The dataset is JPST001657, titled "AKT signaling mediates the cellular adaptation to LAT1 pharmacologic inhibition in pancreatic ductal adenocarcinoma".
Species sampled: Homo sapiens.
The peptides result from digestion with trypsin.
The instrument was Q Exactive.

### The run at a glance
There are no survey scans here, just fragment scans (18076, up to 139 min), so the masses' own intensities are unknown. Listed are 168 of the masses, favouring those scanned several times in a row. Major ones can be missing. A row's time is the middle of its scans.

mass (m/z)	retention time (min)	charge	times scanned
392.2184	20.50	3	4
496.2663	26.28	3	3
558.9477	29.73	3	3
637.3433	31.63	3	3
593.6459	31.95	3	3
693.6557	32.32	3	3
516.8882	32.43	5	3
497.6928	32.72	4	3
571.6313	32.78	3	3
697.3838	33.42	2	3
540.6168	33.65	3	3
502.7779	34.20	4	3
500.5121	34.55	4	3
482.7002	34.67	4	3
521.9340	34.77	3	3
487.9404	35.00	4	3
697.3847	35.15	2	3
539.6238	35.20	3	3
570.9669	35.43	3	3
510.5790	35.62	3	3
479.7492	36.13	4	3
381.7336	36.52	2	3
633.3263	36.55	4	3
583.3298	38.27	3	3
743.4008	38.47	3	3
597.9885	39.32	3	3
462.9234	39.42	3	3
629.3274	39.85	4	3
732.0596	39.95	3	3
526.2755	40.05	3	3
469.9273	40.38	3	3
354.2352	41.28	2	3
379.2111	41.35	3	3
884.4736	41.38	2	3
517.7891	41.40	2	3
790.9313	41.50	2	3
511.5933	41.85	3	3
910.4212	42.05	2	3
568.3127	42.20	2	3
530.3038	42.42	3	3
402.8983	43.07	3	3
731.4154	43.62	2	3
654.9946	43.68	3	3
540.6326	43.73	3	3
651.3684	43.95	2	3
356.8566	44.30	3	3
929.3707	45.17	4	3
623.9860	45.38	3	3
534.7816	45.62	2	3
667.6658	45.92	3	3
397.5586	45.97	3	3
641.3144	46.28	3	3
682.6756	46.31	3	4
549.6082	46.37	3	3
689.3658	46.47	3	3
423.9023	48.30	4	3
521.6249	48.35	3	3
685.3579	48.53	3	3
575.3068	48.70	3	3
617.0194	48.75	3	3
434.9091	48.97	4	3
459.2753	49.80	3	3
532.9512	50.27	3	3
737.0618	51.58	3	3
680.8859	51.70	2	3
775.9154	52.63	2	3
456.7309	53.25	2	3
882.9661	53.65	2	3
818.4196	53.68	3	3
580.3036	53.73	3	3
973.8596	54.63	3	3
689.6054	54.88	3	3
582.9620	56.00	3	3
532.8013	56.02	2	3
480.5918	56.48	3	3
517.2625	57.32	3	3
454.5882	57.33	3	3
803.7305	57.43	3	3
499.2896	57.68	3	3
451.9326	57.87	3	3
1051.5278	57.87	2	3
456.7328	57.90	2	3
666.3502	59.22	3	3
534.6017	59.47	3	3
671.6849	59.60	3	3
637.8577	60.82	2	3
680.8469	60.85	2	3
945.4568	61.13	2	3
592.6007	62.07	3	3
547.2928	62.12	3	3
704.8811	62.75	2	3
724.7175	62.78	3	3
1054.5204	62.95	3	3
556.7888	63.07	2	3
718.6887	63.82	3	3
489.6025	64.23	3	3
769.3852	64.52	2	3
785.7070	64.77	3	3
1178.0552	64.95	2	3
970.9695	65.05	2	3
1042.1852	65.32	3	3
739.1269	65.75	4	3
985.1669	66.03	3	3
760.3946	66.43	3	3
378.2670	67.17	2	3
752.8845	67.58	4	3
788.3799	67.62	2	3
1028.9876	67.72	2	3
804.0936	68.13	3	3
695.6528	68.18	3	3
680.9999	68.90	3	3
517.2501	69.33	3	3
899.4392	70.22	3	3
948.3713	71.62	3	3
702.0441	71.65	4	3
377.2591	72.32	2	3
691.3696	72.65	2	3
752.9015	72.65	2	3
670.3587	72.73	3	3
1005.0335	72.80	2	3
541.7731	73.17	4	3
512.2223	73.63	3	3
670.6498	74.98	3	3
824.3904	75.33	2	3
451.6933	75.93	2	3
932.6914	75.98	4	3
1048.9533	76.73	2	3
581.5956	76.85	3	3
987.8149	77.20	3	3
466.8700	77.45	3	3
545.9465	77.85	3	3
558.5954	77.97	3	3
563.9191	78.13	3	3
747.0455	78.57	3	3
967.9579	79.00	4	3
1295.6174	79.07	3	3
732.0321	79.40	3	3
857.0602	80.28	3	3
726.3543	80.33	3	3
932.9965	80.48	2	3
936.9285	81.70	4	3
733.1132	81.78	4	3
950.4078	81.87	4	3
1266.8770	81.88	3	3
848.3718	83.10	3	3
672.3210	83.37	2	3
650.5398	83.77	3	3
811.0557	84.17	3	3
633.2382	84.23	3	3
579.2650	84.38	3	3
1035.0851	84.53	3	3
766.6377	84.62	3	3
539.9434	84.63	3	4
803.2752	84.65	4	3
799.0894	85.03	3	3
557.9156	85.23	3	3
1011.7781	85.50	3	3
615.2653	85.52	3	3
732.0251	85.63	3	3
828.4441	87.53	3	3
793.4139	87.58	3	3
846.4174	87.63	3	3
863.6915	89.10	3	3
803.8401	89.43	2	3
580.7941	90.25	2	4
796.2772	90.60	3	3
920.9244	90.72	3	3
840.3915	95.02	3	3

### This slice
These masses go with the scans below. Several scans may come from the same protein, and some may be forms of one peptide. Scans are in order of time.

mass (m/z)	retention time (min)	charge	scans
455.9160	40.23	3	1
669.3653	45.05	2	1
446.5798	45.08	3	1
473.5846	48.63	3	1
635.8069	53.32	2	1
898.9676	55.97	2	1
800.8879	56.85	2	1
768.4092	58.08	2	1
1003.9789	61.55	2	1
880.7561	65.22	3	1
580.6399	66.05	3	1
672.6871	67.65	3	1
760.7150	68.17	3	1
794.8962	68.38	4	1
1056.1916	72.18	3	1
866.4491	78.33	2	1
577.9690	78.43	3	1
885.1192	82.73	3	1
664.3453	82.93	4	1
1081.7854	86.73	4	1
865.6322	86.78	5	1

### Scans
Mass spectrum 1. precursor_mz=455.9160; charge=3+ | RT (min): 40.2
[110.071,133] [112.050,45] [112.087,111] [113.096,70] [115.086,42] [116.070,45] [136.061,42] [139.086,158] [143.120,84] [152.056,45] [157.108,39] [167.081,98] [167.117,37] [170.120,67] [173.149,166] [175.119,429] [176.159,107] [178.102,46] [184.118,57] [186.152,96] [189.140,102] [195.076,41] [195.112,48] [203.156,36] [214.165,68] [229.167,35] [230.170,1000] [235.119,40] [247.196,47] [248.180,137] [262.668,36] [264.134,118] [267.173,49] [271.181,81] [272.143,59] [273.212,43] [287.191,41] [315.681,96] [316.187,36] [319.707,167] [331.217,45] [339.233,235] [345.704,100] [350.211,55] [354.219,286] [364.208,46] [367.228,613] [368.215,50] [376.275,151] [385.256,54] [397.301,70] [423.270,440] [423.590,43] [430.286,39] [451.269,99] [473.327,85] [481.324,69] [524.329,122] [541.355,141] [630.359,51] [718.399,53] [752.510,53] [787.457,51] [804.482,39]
Proposed peptide: [+229.1629]-HPPS[+79.9663]PPLRR
P(correct): 99%
Matched peaks:
mz,ion
110.07,Imm-H
112.09,Imm-R-NH3
157.11,y1-H2O
175.12,y1
184.12,b1++
230.17,tag ion
262.67,y4-NH3++
271.18,y4++
315.68,b4-H3PO4++
319.71,y5++
331.22,y2
339.23,a1
354.22,y6-H3PO4++
364.21,b5-H3PO4++
367.23,b1
451.27,y8-H3PO4++
524.33,y4-NH3
541.36,y4
630.36,b4-H3PO4
804.48,y7-H3PO4

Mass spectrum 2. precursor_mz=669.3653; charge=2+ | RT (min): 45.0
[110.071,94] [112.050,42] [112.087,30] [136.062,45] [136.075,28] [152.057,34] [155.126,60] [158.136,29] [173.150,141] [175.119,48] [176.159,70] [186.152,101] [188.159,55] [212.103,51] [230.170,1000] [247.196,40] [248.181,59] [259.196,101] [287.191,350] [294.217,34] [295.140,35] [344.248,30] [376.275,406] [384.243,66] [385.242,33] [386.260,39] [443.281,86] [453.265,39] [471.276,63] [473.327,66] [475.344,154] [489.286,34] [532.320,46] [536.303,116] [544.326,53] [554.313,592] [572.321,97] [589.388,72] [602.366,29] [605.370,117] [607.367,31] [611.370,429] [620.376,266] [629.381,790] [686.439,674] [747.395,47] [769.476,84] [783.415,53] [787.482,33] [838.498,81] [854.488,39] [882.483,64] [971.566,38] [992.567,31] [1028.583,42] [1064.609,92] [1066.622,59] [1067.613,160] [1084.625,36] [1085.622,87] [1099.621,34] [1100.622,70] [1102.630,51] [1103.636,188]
Proposed peptide: [+229.1629]-GPST[+79.9663]PNVK[+229.1629]
P(correct): 99%
Matched peaks:
mz,ion
230.17,tag ion
259.20,a1
287.19,b1
376.28,y1
384.24,b2
385.24,y5-H3PO4++
443.28,a3
453.27,b3-H2O
471.28,b3
475.34,y2
554.31,b4-H3PO4
589.39,y3
620.38,p-H3PO4++
686.44,y4
769.48,y5-H3PO4

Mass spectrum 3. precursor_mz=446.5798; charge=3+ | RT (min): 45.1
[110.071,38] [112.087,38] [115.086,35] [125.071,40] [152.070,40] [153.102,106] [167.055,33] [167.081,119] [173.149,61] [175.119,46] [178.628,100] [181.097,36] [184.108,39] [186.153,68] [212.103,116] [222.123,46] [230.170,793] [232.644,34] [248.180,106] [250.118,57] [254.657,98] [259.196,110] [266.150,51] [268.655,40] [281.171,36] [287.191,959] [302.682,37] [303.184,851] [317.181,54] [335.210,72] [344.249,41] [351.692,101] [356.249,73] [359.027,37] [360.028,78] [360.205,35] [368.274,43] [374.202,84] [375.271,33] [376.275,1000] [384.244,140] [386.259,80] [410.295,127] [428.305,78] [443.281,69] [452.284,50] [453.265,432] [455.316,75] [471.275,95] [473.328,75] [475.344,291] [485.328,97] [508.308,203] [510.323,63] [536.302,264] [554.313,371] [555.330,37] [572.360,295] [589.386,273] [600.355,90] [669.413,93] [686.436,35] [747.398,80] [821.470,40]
The same neutral mass as scan 2, in a different charge state and at about the same time. Shared peaks include that scan's b1, b2, b3, y1, y2, y3 and y4.
Proposed peptide: [+229.1629]-GPST[+79.9663]PNVK[+229.1629]
P(correct): 90%
Runners-up: [+229.1629]-GPS[+79.9663]TPNVK[+229.1629] (10%)
Matched peaks (top candidate):
mz,ion
184.11,internal PN-CO
212.10,internal PN
230.17,tag ion
259.20,a1
287.19,b1
335.21,y4-NH3++
356.25,a2
376.28,y1
384.24,b2
443.28,a3
453.27,b3-H2O
471.28,b3
475.34,y2
554.31,b4-H3PO4
572.36,y3-NH3
589.39,y3
669.41,y4-NH3
686.44,y4

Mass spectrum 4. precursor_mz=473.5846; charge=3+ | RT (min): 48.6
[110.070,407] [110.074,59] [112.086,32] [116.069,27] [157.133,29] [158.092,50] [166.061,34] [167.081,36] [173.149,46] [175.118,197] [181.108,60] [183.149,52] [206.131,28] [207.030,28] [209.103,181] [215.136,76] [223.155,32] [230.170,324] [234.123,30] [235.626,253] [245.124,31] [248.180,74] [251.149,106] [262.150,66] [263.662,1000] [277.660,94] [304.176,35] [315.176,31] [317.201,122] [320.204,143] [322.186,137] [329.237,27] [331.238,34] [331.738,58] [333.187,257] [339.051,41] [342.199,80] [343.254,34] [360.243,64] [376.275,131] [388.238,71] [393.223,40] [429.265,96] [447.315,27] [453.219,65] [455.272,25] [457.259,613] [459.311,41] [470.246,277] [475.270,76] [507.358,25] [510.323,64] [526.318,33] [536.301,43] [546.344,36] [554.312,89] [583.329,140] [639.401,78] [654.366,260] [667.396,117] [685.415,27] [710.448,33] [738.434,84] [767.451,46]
Proposed peptide: not identified

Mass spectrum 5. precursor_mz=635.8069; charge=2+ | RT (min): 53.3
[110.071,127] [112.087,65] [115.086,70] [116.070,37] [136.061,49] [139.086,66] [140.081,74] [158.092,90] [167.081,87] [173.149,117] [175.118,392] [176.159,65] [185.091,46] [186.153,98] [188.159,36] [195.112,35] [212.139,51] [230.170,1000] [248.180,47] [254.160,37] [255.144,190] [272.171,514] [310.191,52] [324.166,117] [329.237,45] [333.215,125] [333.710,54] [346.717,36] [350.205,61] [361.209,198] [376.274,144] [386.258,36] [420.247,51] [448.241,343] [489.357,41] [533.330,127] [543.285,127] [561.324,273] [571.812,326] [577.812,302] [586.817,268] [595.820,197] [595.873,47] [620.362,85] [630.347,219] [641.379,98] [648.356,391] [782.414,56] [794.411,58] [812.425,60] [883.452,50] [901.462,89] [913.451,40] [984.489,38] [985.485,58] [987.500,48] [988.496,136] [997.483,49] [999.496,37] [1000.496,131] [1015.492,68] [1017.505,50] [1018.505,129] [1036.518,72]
Proposed peptide: [+229.1629]-MSLS[+79.9663]PSSPR
P(correct): 50%
Runners-up: [+229.1629]-MSLSPSS[+79.9663]PR (45%)
Matched peaks (top candidate):
mz,ion
112.09,Imm-R-NH3
158.09,y1-NH3
175.12,y1
230.17,tag ion
254.16,y2-H2O
255.14,y2-NH3
272.17,y2
333.22,a1
361.21,b1
420.25,a2
448.24,b2
533.33,a3
543.29,y5
561.32,b3
586.82,p-H3PO4++
630.35,b4-H3PO4
812.43,y8-H3PO4
901.46,b7-H3PO4

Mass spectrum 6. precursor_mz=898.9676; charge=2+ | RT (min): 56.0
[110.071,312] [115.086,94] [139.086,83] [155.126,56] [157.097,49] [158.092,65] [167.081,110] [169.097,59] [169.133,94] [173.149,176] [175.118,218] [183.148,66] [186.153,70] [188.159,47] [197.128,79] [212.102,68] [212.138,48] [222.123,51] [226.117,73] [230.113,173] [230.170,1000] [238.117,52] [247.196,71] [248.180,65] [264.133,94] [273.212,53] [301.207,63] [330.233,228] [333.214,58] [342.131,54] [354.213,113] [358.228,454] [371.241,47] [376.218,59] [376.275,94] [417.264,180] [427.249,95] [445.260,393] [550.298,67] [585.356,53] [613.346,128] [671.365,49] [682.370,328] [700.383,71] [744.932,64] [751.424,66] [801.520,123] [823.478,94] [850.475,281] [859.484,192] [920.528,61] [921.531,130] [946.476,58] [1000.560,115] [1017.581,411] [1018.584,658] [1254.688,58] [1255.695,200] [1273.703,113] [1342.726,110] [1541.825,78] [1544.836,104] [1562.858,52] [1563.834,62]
Proposed peptide: [+229.1629]-QSPAS[+79.9663]PPPLGGGAPVR
P(correct): 99%
Matched peaks:
mz,ion
158.09,y1-NH3
175.12,y1
226.12,internal GAP
230.17,tag ion
330.23,a1
354.21,y3-NH3
358.23,b1
371.24,y3
417.26,a2
427.25,b2-H2O
445.26,b2
585.36,a4
613.35,b4
671.37,y15-H3PO4++
682.37,b5-H3PO4
823.48,y9
920.53,y10
1000.56,y11-NH3
1017.58,y11
1254.69,y14-H3PO4

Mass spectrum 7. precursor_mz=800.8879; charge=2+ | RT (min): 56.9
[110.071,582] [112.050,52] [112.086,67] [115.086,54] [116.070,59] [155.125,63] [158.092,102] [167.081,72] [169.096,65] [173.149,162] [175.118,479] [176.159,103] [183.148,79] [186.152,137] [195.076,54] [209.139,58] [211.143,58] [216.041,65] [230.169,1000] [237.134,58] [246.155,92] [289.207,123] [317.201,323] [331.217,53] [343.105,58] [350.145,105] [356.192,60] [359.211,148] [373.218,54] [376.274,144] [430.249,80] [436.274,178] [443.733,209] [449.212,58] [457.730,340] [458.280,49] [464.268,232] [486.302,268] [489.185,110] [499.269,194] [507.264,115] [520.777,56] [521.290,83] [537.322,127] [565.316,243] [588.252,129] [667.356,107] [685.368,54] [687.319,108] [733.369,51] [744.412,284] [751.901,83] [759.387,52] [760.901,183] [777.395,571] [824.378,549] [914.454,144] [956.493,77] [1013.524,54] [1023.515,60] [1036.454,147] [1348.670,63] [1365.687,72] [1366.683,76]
Proposed peptide: [+229.1629]-SFTPDHVVY[+79.9663]AR
P(correct): 99%
Matched peaks:
mz,ion
110.07,Imm-H
112.09,Imm-R-NH3
158.09,y1-NH3
175.12,y1
209.14,internal HV-CO
216.04,Imm-Y(ph)
230.17,tag ion
237.13,internal HV
246.16,y2
289.21,a1
317.20,b1
343.11,internal VY[+79.9663]
350.15,internal PDH
436.27,a2
449.21,internal PDHV
457.73,b6++
464.27,b2
489.19,y3
507.26,b7++
537.32,a3
565.32,b3
588.25,y4
687.32,y5
751.90,p-H3PO4++
759.39,b5-H2O
777.40,b5
824.38,y6
914.45,b6
1013.52,b7
1036.45,y8

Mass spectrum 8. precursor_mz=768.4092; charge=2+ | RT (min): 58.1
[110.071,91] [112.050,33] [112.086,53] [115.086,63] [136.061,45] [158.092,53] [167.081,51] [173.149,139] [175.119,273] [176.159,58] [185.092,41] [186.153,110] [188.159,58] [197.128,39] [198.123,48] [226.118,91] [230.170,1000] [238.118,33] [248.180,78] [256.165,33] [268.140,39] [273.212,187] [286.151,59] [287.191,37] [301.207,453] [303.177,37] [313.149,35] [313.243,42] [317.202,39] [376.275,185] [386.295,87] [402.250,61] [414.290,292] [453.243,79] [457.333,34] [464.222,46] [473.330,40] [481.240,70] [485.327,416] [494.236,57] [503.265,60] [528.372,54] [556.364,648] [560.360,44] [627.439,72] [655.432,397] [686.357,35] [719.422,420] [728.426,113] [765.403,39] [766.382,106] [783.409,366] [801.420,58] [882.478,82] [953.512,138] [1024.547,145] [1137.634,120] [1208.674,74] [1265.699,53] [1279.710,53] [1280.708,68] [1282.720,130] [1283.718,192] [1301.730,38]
Proposed peptide: [+229.1629]-ALAAVPS[+79.9663]AGSVQR
P(correct): 60%
Runners-up: [+229.1629]-ALAAVPSAGS[+79.9663]VQR (40%)
Matched peaks (top candidate):
mz,ion
112.09,Imm-R-NH3
158.09,y1-NH3
175.12,y1
197.13,internal VP
230.17,tag ion
256.17,internal LAA
273.21,a1
286.15,y2-NH3
301.21,b1
303.18,y2
386.30,a2
402.25,y3
414.29,b2
457.33,a3
485.33,b3
528.37,a4
556.36,b4
627.44,a5
655.43,b5
686.36,y7-H3PO4
719.42,p-H3PO4++
783.41,y8-H3PO4
882.48,y9-H3PO4
953.51,y10-H3PO4
1024.55,y11-H3PO4
1137.63,y12-H3PO4

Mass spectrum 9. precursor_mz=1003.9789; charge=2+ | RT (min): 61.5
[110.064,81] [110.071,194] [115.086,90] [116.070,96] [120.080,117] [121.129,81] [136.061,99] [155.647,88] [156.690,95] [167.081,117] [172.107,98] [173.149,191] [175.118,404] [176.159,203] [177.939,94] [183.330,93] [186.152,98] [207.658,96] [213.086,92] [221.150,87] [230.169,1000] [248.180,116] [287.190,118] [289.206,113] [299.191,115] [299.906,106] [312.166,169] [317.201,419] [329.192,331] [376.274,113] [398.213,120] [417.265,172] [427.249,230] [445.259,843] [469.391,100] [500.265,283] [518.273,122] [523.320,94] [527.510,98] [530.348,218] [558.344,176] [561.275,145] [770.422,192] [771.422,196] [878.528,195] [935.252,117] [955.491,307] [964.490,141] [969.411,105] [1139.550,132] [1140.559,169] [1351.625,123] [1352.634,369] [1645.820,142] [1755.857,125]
Proposed peptide: [+229.1629]-SQLPDLSGPHSYS[+79.9663]PGR
P(correct): 98%
Matched peaks:
mz,ion
110.07,Imm-H
175.12,y1
230.17,tag ion
289.21,a1
312.17,y3-NH3
317.20,b1
329.19,y3
398.21,y4-H3PO4
417.27,a2
427.25,b2-H2O
445.26,b2
530.35,a3
558.34,b3
561.28,y5-H3PO4
770.42,b5
1139.55,y11-H3PO4
1140.56,y11-H3PO4 M+1
1351.63,y13-H3PO4

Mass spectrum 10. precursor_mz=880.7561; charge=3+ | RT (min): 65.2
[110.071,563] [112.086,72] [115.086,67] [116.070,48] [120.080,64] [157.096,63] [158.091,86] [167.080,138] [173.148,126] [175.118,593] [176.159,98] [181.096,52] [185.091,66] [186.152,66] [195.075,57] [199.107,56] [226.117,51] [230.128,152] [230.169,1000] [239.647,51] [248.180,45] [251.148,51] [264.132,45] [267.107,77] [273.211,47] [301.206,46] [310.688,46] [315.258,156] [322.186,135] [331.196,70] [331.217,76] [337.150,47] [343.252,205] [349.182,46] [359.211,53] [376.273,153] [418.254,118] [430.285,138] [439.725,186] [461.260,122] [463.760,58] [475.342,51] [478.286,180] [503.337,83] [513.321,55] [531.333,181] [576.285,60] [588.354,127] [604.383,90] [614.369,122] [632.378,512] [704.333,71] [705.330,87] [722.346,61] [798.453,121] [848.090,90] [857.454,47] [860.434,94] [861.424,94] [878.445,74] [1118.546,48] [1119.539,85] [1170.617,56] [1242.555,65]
Proposed peptide: [+229.1629]-LSTTPS[+79.9663]PTSSLHEDGVEDFRR
P(correct): 70%
Runners-up: [+229.1629]-LSTTPSPTS[+79.9663]SLHEDGVEDFRR (10%); [+229.1629]-LSTTPSPTSS[+79.9663]LHEDGVEDFRR (10%); [+229.1629]-LSTTPSPT[+79.9663]SSLHEDGVEDFRR (5%)
Matched peaks (top candidate):
mz,ion
110.07,Imm-H
112.09,Imm-R-NH3
120.08,Imm-F
157.10,internal GV
158.09,y1-NH3
175.12,y1
181.10,internal TP-H2O
199.11,internal TP
230.17,tag ion
239.65,y3++
251.15,internal LH
267.11,internal HE
315.26,a1
331.22,y2
343.25,b1
430.29,b2
439.73,y7++
461.26,y3-NH3
478.29,y3
503.34,a3
513.32,b3-H2O
531.33,b3
576.29,y4-NH3
604.38,a4
614.37,b4-H2O
632.38,b4
705.33,y5-NH3
722.35,y5
798.45,b6-H3PO4
848.09,p-H3PO4+++
860.43,y7-H2O
861.42,y7-NH3
878.45,y7
1170.62,b10-H3PO4
1242.56,y10-NH3

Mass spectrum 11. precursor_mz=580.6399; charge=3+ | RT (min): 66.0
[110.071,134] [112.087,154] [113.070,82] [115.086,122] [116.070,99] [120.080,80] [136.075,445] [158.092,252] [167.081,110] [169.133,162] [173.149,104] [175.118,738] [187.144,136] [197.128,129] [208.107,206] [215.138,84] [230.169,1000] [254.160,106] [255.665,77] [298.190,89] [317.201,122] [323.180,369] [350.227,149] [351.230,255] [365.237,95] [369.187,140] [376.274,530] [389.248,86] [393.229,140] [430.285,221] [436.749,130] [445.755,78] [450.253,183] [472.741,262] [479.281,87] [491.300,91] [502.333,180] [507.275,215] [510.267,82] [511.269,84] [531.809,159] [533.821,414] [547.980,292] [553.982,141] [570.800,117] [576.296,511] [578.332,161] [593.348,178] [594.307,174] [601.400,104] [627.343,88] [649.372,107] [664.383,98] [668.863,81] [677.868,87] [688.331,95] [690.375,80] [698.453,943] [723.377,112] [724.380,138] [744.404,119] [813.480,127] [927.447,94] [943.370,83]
Proposed peptide: [+229.1629]-YGGS[+79.9663]PRDPVLTLR
P(correct): 99%
Matched peaks:
mz,ion
112.09,Imm-R-NH3
136.08,Imm-Y
158.09,y1-NH3
169.13,internal PV-CO
175.12,y1
187.14,internal LT-CO
197.13,internal PV
215.14,internal LT
230.17,tag ion
254.16,internal PR
365.24,a1
369.19,internal PRD
389.25,y3
393.23,b1
450.25,b2
472.74,b7-H3PO4++
479.28,a3
502.33,y4
507.28,b3
533.82,y9++
547.98,p-H3PO4+++
570.80,b9-H3PO4++
576.30,b4-H3PO4
601.40,y5
627.34,b10-H3PO4++
677.87,b11-H3PO4++
698.45,y6
813.48,y7

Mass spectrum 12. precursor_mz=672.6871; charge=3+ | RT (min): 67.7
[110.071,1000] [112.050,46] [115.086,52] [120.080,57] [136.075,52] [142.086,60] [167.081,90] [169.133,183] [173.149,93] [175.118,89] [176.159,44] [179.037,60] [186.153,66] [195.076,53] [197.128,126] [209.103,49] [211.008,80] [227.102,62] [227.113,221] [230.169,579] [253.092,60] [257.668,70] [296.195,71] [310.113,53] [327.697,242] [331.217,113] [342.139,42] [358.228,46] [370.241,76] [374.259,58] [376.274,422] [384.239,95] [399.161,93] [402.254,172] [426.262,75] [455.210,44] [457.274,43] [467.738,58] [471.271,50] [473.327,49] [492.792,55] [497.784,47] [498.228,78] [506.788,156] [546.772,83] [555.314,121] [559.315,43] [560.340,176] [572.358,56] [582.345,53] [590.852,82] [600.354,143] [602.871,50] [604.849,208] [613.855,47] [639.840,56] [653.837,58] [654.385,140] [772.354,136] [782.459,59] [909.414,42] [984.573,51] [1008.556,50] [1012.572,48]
Proposed peptide: [+229.1629]-QRAS[+79.9663]LSSAPVVLVGDHA
P(correct): 98%
Matched peaks:
mz,ion
110.07,Imm-H
209.10,y2-H2O
227.11,y2
230.17,tag ion
257.67,b2++
296.20,internal PVV
310.11,internal GDH
327.70,b4-H3PO4++
342.14,y3
358.23,b1
384.24,b5-H3PO4++
399.16,y4
467.74,b6-H2O++
471.27,b7-H3PO4++
498.23,y5
506.79,b8-H3PO4++
546.77,b8-H2O++
555.31,b9-H3PO4++
604.85,b10-H3PO4++
653.84,b10++
654.39,b4-H3PO4
1012.57,b8-H3PO4

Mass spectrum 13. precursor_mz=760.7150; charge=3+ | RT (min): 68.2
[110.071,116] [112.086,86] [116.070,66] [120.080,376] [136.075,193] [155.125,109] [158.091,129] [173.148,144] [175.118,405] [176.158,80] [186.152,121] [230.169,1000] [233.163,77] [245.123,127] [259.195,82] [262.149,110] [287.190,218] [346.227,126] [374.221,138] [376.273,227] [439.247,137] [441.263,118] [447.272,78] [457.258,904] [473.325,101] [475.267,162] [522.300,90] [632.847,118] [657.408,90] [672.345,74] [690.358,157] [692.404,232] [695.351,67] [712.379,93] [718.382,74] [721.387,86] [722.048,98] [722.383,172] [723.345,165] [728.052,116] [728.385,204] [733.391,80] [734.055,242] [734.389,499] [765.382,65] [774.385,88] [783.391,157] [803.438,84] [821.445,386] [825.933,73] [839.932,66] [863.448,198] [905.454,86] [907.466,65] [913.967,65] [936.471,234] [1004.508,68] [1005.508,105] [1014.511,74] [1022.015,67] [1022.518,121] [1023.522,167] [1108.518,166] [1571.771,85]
Proposed peptide: [+229.1629]-GST[+79.9663]PYK[+229.1629]GDDEGIFISR
P(correct): 95%
Matched peaks:
mz,ion
112.09,Imm-R-NH3
120.08,Imm-F
136.08,Imm-Y
158.09,y1-NH3
175.12,y1
230.17,tag ion
245.12,y2-NH3
259.20,a1
262.15,y2
287.19,b1
346.23,a2
374.22,b2
457.26,b3-H3PO4
522.30,y4
692.40,y6
728.05,p-H3PO4+++
728.39,p-H3PO4+++ M+1
733.39,y11++
774.39,b11-H3PO4++
803.44,y7-H2O
821.45,y7
863.45,y13++
905.45,internal PYK[+229.1629]GDD
936.47,y8
1004.51,b15-H3PO4++
1108.52,y10

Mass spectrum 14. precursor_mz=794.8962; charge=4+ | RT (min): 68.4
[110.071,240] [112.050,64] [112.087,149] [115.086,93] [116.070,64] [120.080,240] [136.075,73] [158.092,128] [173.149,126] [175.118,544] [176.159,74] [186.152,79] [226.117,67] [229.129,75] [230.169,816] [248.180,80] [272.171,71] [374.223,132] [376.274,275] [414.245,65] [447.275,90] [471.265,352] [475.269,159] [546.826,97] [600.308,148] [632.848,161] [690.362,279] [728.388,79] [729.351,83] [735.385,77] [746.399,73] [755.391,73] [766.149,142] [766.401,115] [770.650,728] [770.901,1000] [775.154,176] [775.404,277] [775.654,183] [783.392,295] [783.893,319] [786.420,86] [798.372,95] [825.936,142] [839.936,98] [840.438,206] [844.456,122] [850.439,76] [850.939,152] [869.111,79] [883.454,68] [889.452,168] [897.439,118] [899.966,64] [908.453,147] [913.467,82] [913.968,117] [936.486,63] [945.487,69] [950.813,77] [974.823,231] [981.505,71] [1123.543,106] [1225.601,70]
Proposed peptide: [+229.1629]-GSTPYK[+229.1629]GDDEGIFISRVS[+79.9663]EEGPAAR
P(correct): 95%
Runners-up: [+229.1629]-GSTPYK[+229.1629]GDDEGIFIS[+79.9663]RVSEEGPAAR (5%)
Matched peaks (top candidate):
mz,ion
112.09,Imm-R-NH3
120.08,Imm-F
136.08,Imm-Y
158.09,y1-NH3
175.12,y1
226.12,internal GPA
229.13,y2-NH3
230.17,tag ion
374.22,b2
414.25,y4
447.28,a3
471.27,y5
475.27,b3
546.83,b6++
600.31,y6
632.85,b8++
690.36,b9++
729.35,y7
735.39,b5
783.39,b11++
783.89,b11++ M+1
798.37,y8-H3PO4
839.94,b12++
850.44,y16-H3PO4++
850.94,y16-H3PO4++ M+1
897.44,y9-H3PO4
913.47,b13++
913.97,b13++ M+1

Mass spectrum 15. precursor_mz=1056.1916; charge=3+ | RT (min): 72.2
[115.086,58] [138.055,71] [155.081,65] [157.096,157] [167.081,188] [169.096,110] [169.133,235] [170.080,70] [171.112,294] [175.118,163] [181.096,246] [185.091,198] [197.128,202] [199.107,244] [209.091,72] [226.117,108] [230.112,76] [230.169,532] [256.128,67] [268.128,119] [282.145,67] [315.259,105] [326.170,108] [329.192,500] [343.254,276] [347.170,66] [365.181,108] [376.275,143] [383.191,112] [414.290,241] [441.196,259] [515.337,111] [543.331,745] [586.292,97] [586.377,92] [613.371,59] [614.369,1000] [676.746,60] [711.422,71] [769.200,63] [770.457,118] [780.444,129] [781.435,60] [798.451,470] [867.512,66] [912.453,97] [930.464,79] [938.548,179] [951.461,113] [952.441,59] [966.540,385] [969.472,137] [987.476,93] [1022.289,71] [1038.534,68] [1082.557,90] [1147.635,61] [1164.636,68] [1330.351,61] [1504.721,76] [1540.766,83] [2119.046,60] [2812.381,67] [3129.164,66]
Proposed peptide: [+229.1629]-LAEAPSPAPTPSPTPVEDLGPQTSTS[+79.9663]PGR
P(correct): 65%
Runners-up: [+229.1629]-LAEAPSPAPTPSPTPVEDLGPQTS[+79.9663]TSPGR (15%); [+229.1629]-LAEAPSPAPTPS[+79.9663]PTPVEDLGPQTSTSPGR (5%); [+229.1629]-LAEAPSPAPTPSPTPVEDLGPQTST[+79.9663]SPGR (5%)
Matched peaks (top candidate):
mz,ion
155.08,internal GP
157.10,internal PS-CO
167.08,internal PS-H2O
169.10,internal AP
169.13,internal PV-CO
171.11,internal LG
175.12,y1
181.10,internal PT-H2O
185.09,internal PS
197.13,internal PV
199.11,internal PT
226.12,internal PQ
230.11,internal QT
230.17,tag ion
256.13,internal APS
282.15,internal PSP
315.26,a1
326.17,internal PVE
329.19,y3
343.25,b1
383.19,internal PTPS
414.29,b2
441.20,internal PVED
515.34,a3
543.33,b3
586.29,y6-H3PO4
586.38,a4
614.37,b4
711.42,b5
770.46,a6
780.44,b6-H2O
798.45,b6
912.45,y9-H3PO4
938.55,a8
966.54,b8
969.47,y10-H3PO4
1082.56,y11-H3PO4
1164.64,b10

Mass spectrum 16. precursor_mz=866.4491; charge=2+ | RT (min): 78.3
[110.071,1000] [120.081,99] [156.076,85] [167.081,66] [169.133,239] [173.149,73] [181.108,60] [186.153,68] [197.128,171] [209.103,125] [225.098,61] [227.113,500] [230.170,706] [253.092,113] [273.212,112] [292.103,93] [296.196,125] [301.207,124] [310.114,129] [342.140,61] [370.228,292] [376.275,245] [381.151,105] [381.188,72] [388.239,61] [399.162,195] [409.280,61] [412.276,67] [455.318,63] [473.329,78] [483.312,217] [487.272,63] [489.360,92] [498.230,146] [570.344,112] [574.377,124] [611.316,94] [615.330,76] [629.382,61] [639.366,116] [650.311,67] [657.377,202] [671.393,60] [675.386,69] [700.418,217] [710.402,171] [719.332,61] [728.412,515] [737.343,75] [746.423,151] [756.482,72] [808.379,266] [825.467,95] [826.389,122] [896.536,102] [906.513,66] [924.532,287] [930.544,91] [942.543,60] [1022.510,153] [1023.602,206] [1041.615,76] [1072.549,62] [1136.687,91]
Relative to scan 12, the neutral mass is about 284.16 Da lighter. Recurring here: scan 12's y2, y3, y4 and y5.
Proposed peptide: [+229.1629]-AS[+79.9663]LSSAPVVLVGDHA
P(correct): 90%
Runners-up: [+229.1629]-ASLS[+79.9663]SAPVVLVGDHA (10%)
Matched peaks (top candidate):
mz,ion
110.07,Imm-H
169.13,internal PV-CO
197.13,internal PV
209.10,y2-H2O
225.10,internal DH-CO
227.11,y2
230.17,tag ion
253.09,internal DH
273.21,a1
296.20,internal PVV
301.21,b1
310.11,internal GDH
342.14,y3
370.23,b2-H3PO4
381.15,y4-H2O
399.16,y4
409.28,internal PVVL
483.31,b3-H3PO4
498.23,y5
570.34,b4-H3PO4
611.32,y6
650.31,b4-H2O
657.38,b5-H3PO4
728.41,b6-H3PO4
737.34,b5-H2O
808.38,b6-H2O
825.47,b7-H3PO4
826.39,b6
924.53,b8-H3PO4
1022.51,b8
1023.60,b9-H3PO4
1136.69,b10-H3PO4

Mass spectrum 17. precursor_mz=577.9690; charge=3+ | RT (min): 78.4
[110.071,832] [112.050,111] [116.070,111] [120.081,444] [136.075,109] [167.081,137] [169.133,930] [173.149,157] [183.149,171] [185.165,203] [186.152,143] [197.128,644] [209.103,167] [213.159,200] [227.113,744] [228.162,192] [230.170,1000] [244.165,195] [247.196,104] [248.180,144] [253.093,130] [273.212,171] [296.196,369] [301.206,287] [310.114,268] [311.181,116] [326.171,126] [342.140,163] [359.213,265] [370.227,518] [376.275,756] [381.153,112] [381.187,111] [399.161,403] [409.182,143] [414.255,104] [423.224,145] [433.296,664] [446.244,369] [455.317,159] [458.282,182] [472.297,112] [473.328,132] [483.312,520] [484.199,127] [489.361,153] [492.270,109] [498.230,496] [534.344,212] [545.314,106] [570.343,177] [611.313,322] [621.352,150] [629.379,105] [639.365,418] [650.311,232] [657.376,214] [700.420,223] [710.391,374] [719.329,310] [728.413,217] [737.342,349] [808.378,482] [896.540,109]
Same neutral mass as scan 16, in a different charge state and at about the same time. The peaks in common include scan 16's b1, y2, y3, y4, y5 and y6.
Proposed peptide: [+229.1629]-AS[+79.9663]LSSAPVVLVGDHA
P(correct): 99%
Matched peaks:
mz,ion
110.07,Imm-H
209.10,y2-H2O
227.11,y2
230.17,tag ion
273.21,a1
296.20,internal PVV
301.21,b1
310.11,internal GDH
342.14,y3
370.23,b2-H3PO4
381.15,y4-H2O
399.16,y4
409.18,internal VGDH
483.31,b3-H3PO4
498.23,y5
570.34,b4-H3PO4
611.31,y6
650.31,b4-H2O
657.38,b5-H3PO4
728.41,b6-H3PO4
737.34,b5-H2O
808.38,b6-H2O

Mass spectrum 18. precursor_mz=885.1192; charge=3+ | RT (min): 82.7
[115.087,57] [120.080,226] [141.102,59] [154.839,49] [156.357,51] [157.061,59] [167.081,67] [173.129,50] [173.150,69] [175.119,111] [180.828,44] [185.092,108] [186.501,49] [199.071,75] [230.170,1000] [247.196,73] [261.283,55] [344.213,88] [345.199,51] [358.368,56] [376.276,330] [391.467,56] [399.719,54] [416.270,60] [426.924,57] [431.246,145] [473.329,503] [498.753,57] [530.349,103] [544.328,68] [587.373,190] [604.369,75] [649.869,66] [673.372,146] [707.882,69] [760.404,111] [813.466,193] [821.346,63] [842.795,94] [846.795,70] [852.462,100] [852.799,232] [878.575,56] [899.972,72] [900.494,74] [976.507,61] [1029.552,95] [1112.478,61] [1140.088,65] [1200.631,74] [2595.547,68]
Proposed peptide: [+229.1629]-NSLESIS[+79.9663]SIDRELSPEGPGK[+229.1629]
P(correct): 50%
Runners-up: [+229.1629]-NSLESISS[+79.9663]IDRELSPEGPGK[+229.1629] (45%)
Matched peaks (top candidate):
mz,ion
230.17,tag ion
344.21,b1
376.28,y1
416.27,y2-NH3
431.25,b2
530.35,y3
544.33,b3
587.37,y4
649.87,y10++
673.37,b4
760.40,b5
813.47,y6
852.46,p-H3PO4+++
852.80,p-H3PO4+++ M+1
900.49,y7
1029.55,b8-H3PO4

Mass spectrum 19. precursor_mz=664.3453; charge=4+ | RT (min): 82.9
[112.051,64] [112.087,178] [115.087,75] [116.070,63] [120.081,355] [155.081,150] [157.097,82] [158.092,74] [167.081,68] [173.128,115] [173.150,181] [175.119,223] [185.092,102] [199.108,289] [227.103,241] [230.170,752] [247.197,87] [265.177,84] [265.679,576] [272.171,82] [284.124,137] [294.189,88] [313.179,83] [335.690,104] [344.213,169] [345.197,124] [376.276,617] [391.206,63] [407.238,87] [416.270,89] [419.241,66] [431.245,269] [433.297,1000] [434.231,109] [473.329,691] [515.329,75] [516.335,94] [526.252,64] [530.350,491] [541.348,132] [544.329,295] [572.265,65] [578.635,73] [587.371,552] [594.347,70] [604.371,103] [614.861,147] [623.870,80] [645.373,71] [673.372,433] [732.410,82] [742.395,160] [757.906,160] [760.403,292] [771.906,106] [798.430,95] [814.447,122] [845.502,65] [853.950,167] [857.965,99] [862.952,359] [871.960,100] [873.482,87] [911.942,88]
Proposed peptide: [+229.1629]-NSLESISS[+79.9663]IDRELSPEGPGK[+229.1629] isolated at M+1
P(correct): 45%
Runners-up: [+229.1629]-NSLESISSIDRELS[+79.9663]PEGPGK[+229.1629] isolated at M+1 (35%); [+229.1629]-NSLESIS[+79.9663]SIDRELSPEGPGK[+229.1629] isolated at M+1 (20%)
Matched peaks (top candidate):
mz,ion
112.09,Imm-R-NH3
155.08,internal GP
157.10,internal SP-CO
167.08,internal SP-H2O
185.09,internal SP
199.11,internal PE-CO
227.10,internal PE
230.17,tag ion
265.68,y3++
284.12,internal PEG
294.19,y4++
344.21,b1
376.28,y1
407.24,y6++
416.27,y2-NH3
431.25,b2
433.30,y2
516.34,a3
530.35,y3
544.33,b3
587.37,y4
645.37,a4
673.37,b4
732.41,a5
742.40,b5-H2O
760.40,b5
771.91,b12-H3PO4++
798.43,y13-H3PO4++
871.96,b14-H3PO4++
873.48,b6
911.94,b14-H2O++

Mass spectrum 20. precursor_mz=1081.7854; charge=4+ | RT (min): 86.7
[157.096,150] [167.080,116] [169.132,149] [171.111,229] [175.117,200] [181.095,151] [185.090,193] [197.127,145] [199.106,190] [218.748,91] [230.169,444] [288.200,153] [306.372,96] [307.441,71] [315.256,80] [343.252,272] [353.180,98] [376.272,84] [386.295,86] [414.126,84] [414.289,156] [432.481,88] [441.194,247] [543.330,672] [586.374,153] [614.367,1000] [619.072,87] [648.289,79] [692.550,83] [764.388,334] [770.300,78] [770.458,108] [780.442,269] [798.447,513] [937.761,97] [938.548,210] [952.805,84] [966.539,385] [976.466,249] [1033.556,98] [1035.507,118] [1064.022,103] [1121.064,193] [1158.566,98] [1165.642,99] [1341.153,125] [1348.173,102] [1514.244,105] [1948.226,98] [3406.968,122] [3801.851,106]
Proposed peptide: [+229.1629]-LAEAPSPAPTPSPTPVEDLGPQTSTSPGRLS[+79.9663]PDFAEELR
P(correct): 70%
Runners-up: [+229.1629]-LAEAPSPAPTPSPTPVEDLGPQTSTS[+79.9663]PGRLSPDFAEELR (10%)
Matched peaks (top candidate):
mz,ion
157.10,internal PS-CO
167.08,internal PS-H2O
169.13,internal PV-CO
171.11,internal LG
175.12,y1
181.10,internal PT-H2O
185.09,internal PS
197.13,internal PV
199.11,internal PT
230.17,tag ion
288.20,y2
315.26,a1
343.25,b1
353.18,internal APSP
386.30,a2
414.29,b2
441.19,internal PVED
543.33,b3
586.37,a4
614.37,b4
764.39,y6
770.46,a6
780.44,b6-H2O
798.45,b6
938.55,a8
966.54,b8
976.47,y8
1035.51,y19-H3PO4++
1064.02,y20-H3PO4++
1158.57,y10-H3PO4

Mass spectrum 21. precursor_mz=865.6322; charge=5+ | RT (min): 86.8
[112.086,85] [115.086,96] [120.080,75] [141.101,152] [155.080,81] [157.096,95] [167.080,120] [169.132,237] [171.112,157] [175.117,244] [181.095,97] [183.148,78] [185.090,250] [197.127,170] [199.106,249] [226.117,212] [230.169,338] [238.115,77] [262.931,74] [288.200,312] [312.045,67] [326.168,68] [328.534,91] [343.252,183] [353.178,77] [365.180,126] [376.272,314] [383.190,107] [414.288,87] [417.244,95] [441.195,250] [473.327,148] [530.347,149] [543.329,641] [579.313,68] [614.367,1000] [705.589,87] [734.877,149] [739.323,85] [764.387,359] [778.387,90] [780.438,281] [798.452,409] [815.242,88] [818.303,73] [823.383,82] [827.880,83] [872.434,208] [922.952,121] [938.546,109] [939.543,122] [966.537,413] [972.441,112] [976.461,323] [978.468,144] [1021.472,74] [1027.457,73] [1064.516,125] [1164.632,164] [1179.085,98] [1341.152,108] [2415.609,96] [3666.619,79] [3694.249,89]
Proposed peptide: [+229.1629]-LAEAPSPAPTPSPTPVEDLGPQTSTSPGRLS[+79.9663]PDFAEELR
P(correct): 90%
Matched peaks:
mz,ion
112.09,Imm-R-NH3
120.08,Imm-F
155.08,internal GP
157.10,internal PS-CO
167.08,internal PS-H2O
169.13,internal PV-CO
171.11,internal LG
175.12,y1
181.10,internal PT-H2O
185.09,internal PS
197.13,internal PV
199.11,internal PT
226.12,internal PQ
230.17,tag ion
288.20,y2
326.17,internal PVE
343.25,b1
353.18,internal APSP
383.19,internal PTPS
414.29,b2
417.24,y3
441.20,internal PVED
543.33,b3
579.31,internal PSPTPV
614.37,b4
734.88,y13-H3PO4++
764.39,y6
778.39,y14-H3PO4++
780.44,b6-H2O
798.45,b6
872.43,y16-H3PO4++
922.95,y17-H3PO4++
938.55,a8
939.54,a8 M+1
966.54,b8
976.46,y8
1027.46,y18-NH3++
1164.63,b10

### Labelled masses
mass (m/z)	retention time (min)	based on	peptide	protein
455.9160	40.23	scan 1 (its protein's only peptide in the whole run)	[+229.1629]-HPPS[+79.9663]PPLRR	PEAR1 (rests on one peptide)
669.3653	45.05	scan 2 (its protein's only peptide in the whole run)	[+229.1629]-GPST[+79.9663]PNVK[+229.1629]	USP15 (rests on one peptide)
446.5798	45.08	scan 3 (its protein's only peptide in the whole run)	[+229.1629]-GPST[+79.9663]PNVK[+229.1629] (site uncertain)	USP15 (rests on one peptide)
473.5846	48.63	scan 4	unknown	-
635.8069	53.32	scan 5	[+229.1629]-MSLS[+79.9663]PSSPR (site uncertain)	ANKLE2
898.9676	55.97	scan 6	[+229.1629]-QSPAS[+79.9663]PPPLGGGAPVR	SCRIB
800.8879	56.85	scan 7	[+229.1629]-SFTPDHVVY[+79.9663]AR	CAVIN1
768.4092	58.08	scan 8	[+229.1629]-ALAAVPS[+79.9663]AGSVQR (site uncertain)	SCRIB
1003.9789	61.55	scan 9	[+229.1629]-SQLPDLSGPHSYS[+79.9663]PGR	ANKLE2
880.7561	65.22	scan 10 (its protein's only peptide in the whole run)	[+229.1629]-LSTTPS[+79.9663]PTSSLHEDGVEDFRR (site uncertain)	TOX4 (rests on one peptide)
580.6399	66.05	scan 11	[+229.1629]-YGGS[+79.9663]PRDPVLTLR	ANKLE2
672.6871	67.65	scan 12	[+229.1629]-QRAS[+79.9663]LSSAPVVLVGDHA	MKNK2
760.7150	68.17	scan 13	[+229.1629]-GST[+79.9663]PYK[+229.1629]GDDEGIFISR	SCRIB
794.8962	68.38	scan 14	[+229.1629]-GSTPYK[+229.1629]GDDEGIFISRVS[+79.9663]EEGPAAR (site uncertain)	SCRIB
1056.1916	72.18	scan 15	[+229.1629]-LAEAPSPAPTPSPTPVEDLGPQTSTS[+79.9663]PGR (site uncertain)	SCRIB
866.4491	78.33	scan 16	[+229.1629]-AS[+79.9663]LSSAPVVLVGDHA (site uncertain)	MKNK2
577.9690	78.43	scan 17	[+229.1629]-AS[+79.9663]LSSAPVVLVGDHA	MKNK2
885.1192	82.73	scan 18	[+229.1629]-NSLESIS[+79.9663]SIDRELSPEGPGK[+229.1629] (site uncertain)	SCRIB
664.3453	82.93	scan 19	[+229.1629]-NSLESISS[+79.9663]IDRELSPEGPGK[+229.1629] isolated at M+1 (site uncertain)	SCRIB
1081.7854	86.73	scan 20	[+229.1629]-LAEAPSPAPTPSPTPVEDLGPQTSTSPGRLS[+79.9663]PDFAEELR (uncertain)	a variant or close relative of SCRIB, if the peptide is right
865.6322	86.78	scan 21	[+229.1629]-LAEAPSPAPTPSPTPVEDLGPQTSTSPGRLS[+79.9663]PDFAEELR	a variant or close relative of SCRIB

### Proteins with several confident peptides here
- Scans 5, 9 and 11: 3 peptides of Ankyrin repeat and LEM domain-containing protein 2 (ANKLE2, Q86XL3). These scans cover residues 509-521, 801-809 and 884-899 of its 938 residues.
- Scans 6, 8, 13, 14, 15, 18, 19 and 21: 7 peptides of Protein scribble homolog (SCRIB, Q14160) or of its close relatives. Scan 20 may belong here too.
- Scans 12, 16 and 17: 2 peptides of MAP kinase-interacting serine/threonine-protein kinase 2 (MKNK2, Q9HBH9). These scans cover residues 449-465 of its 465 residues.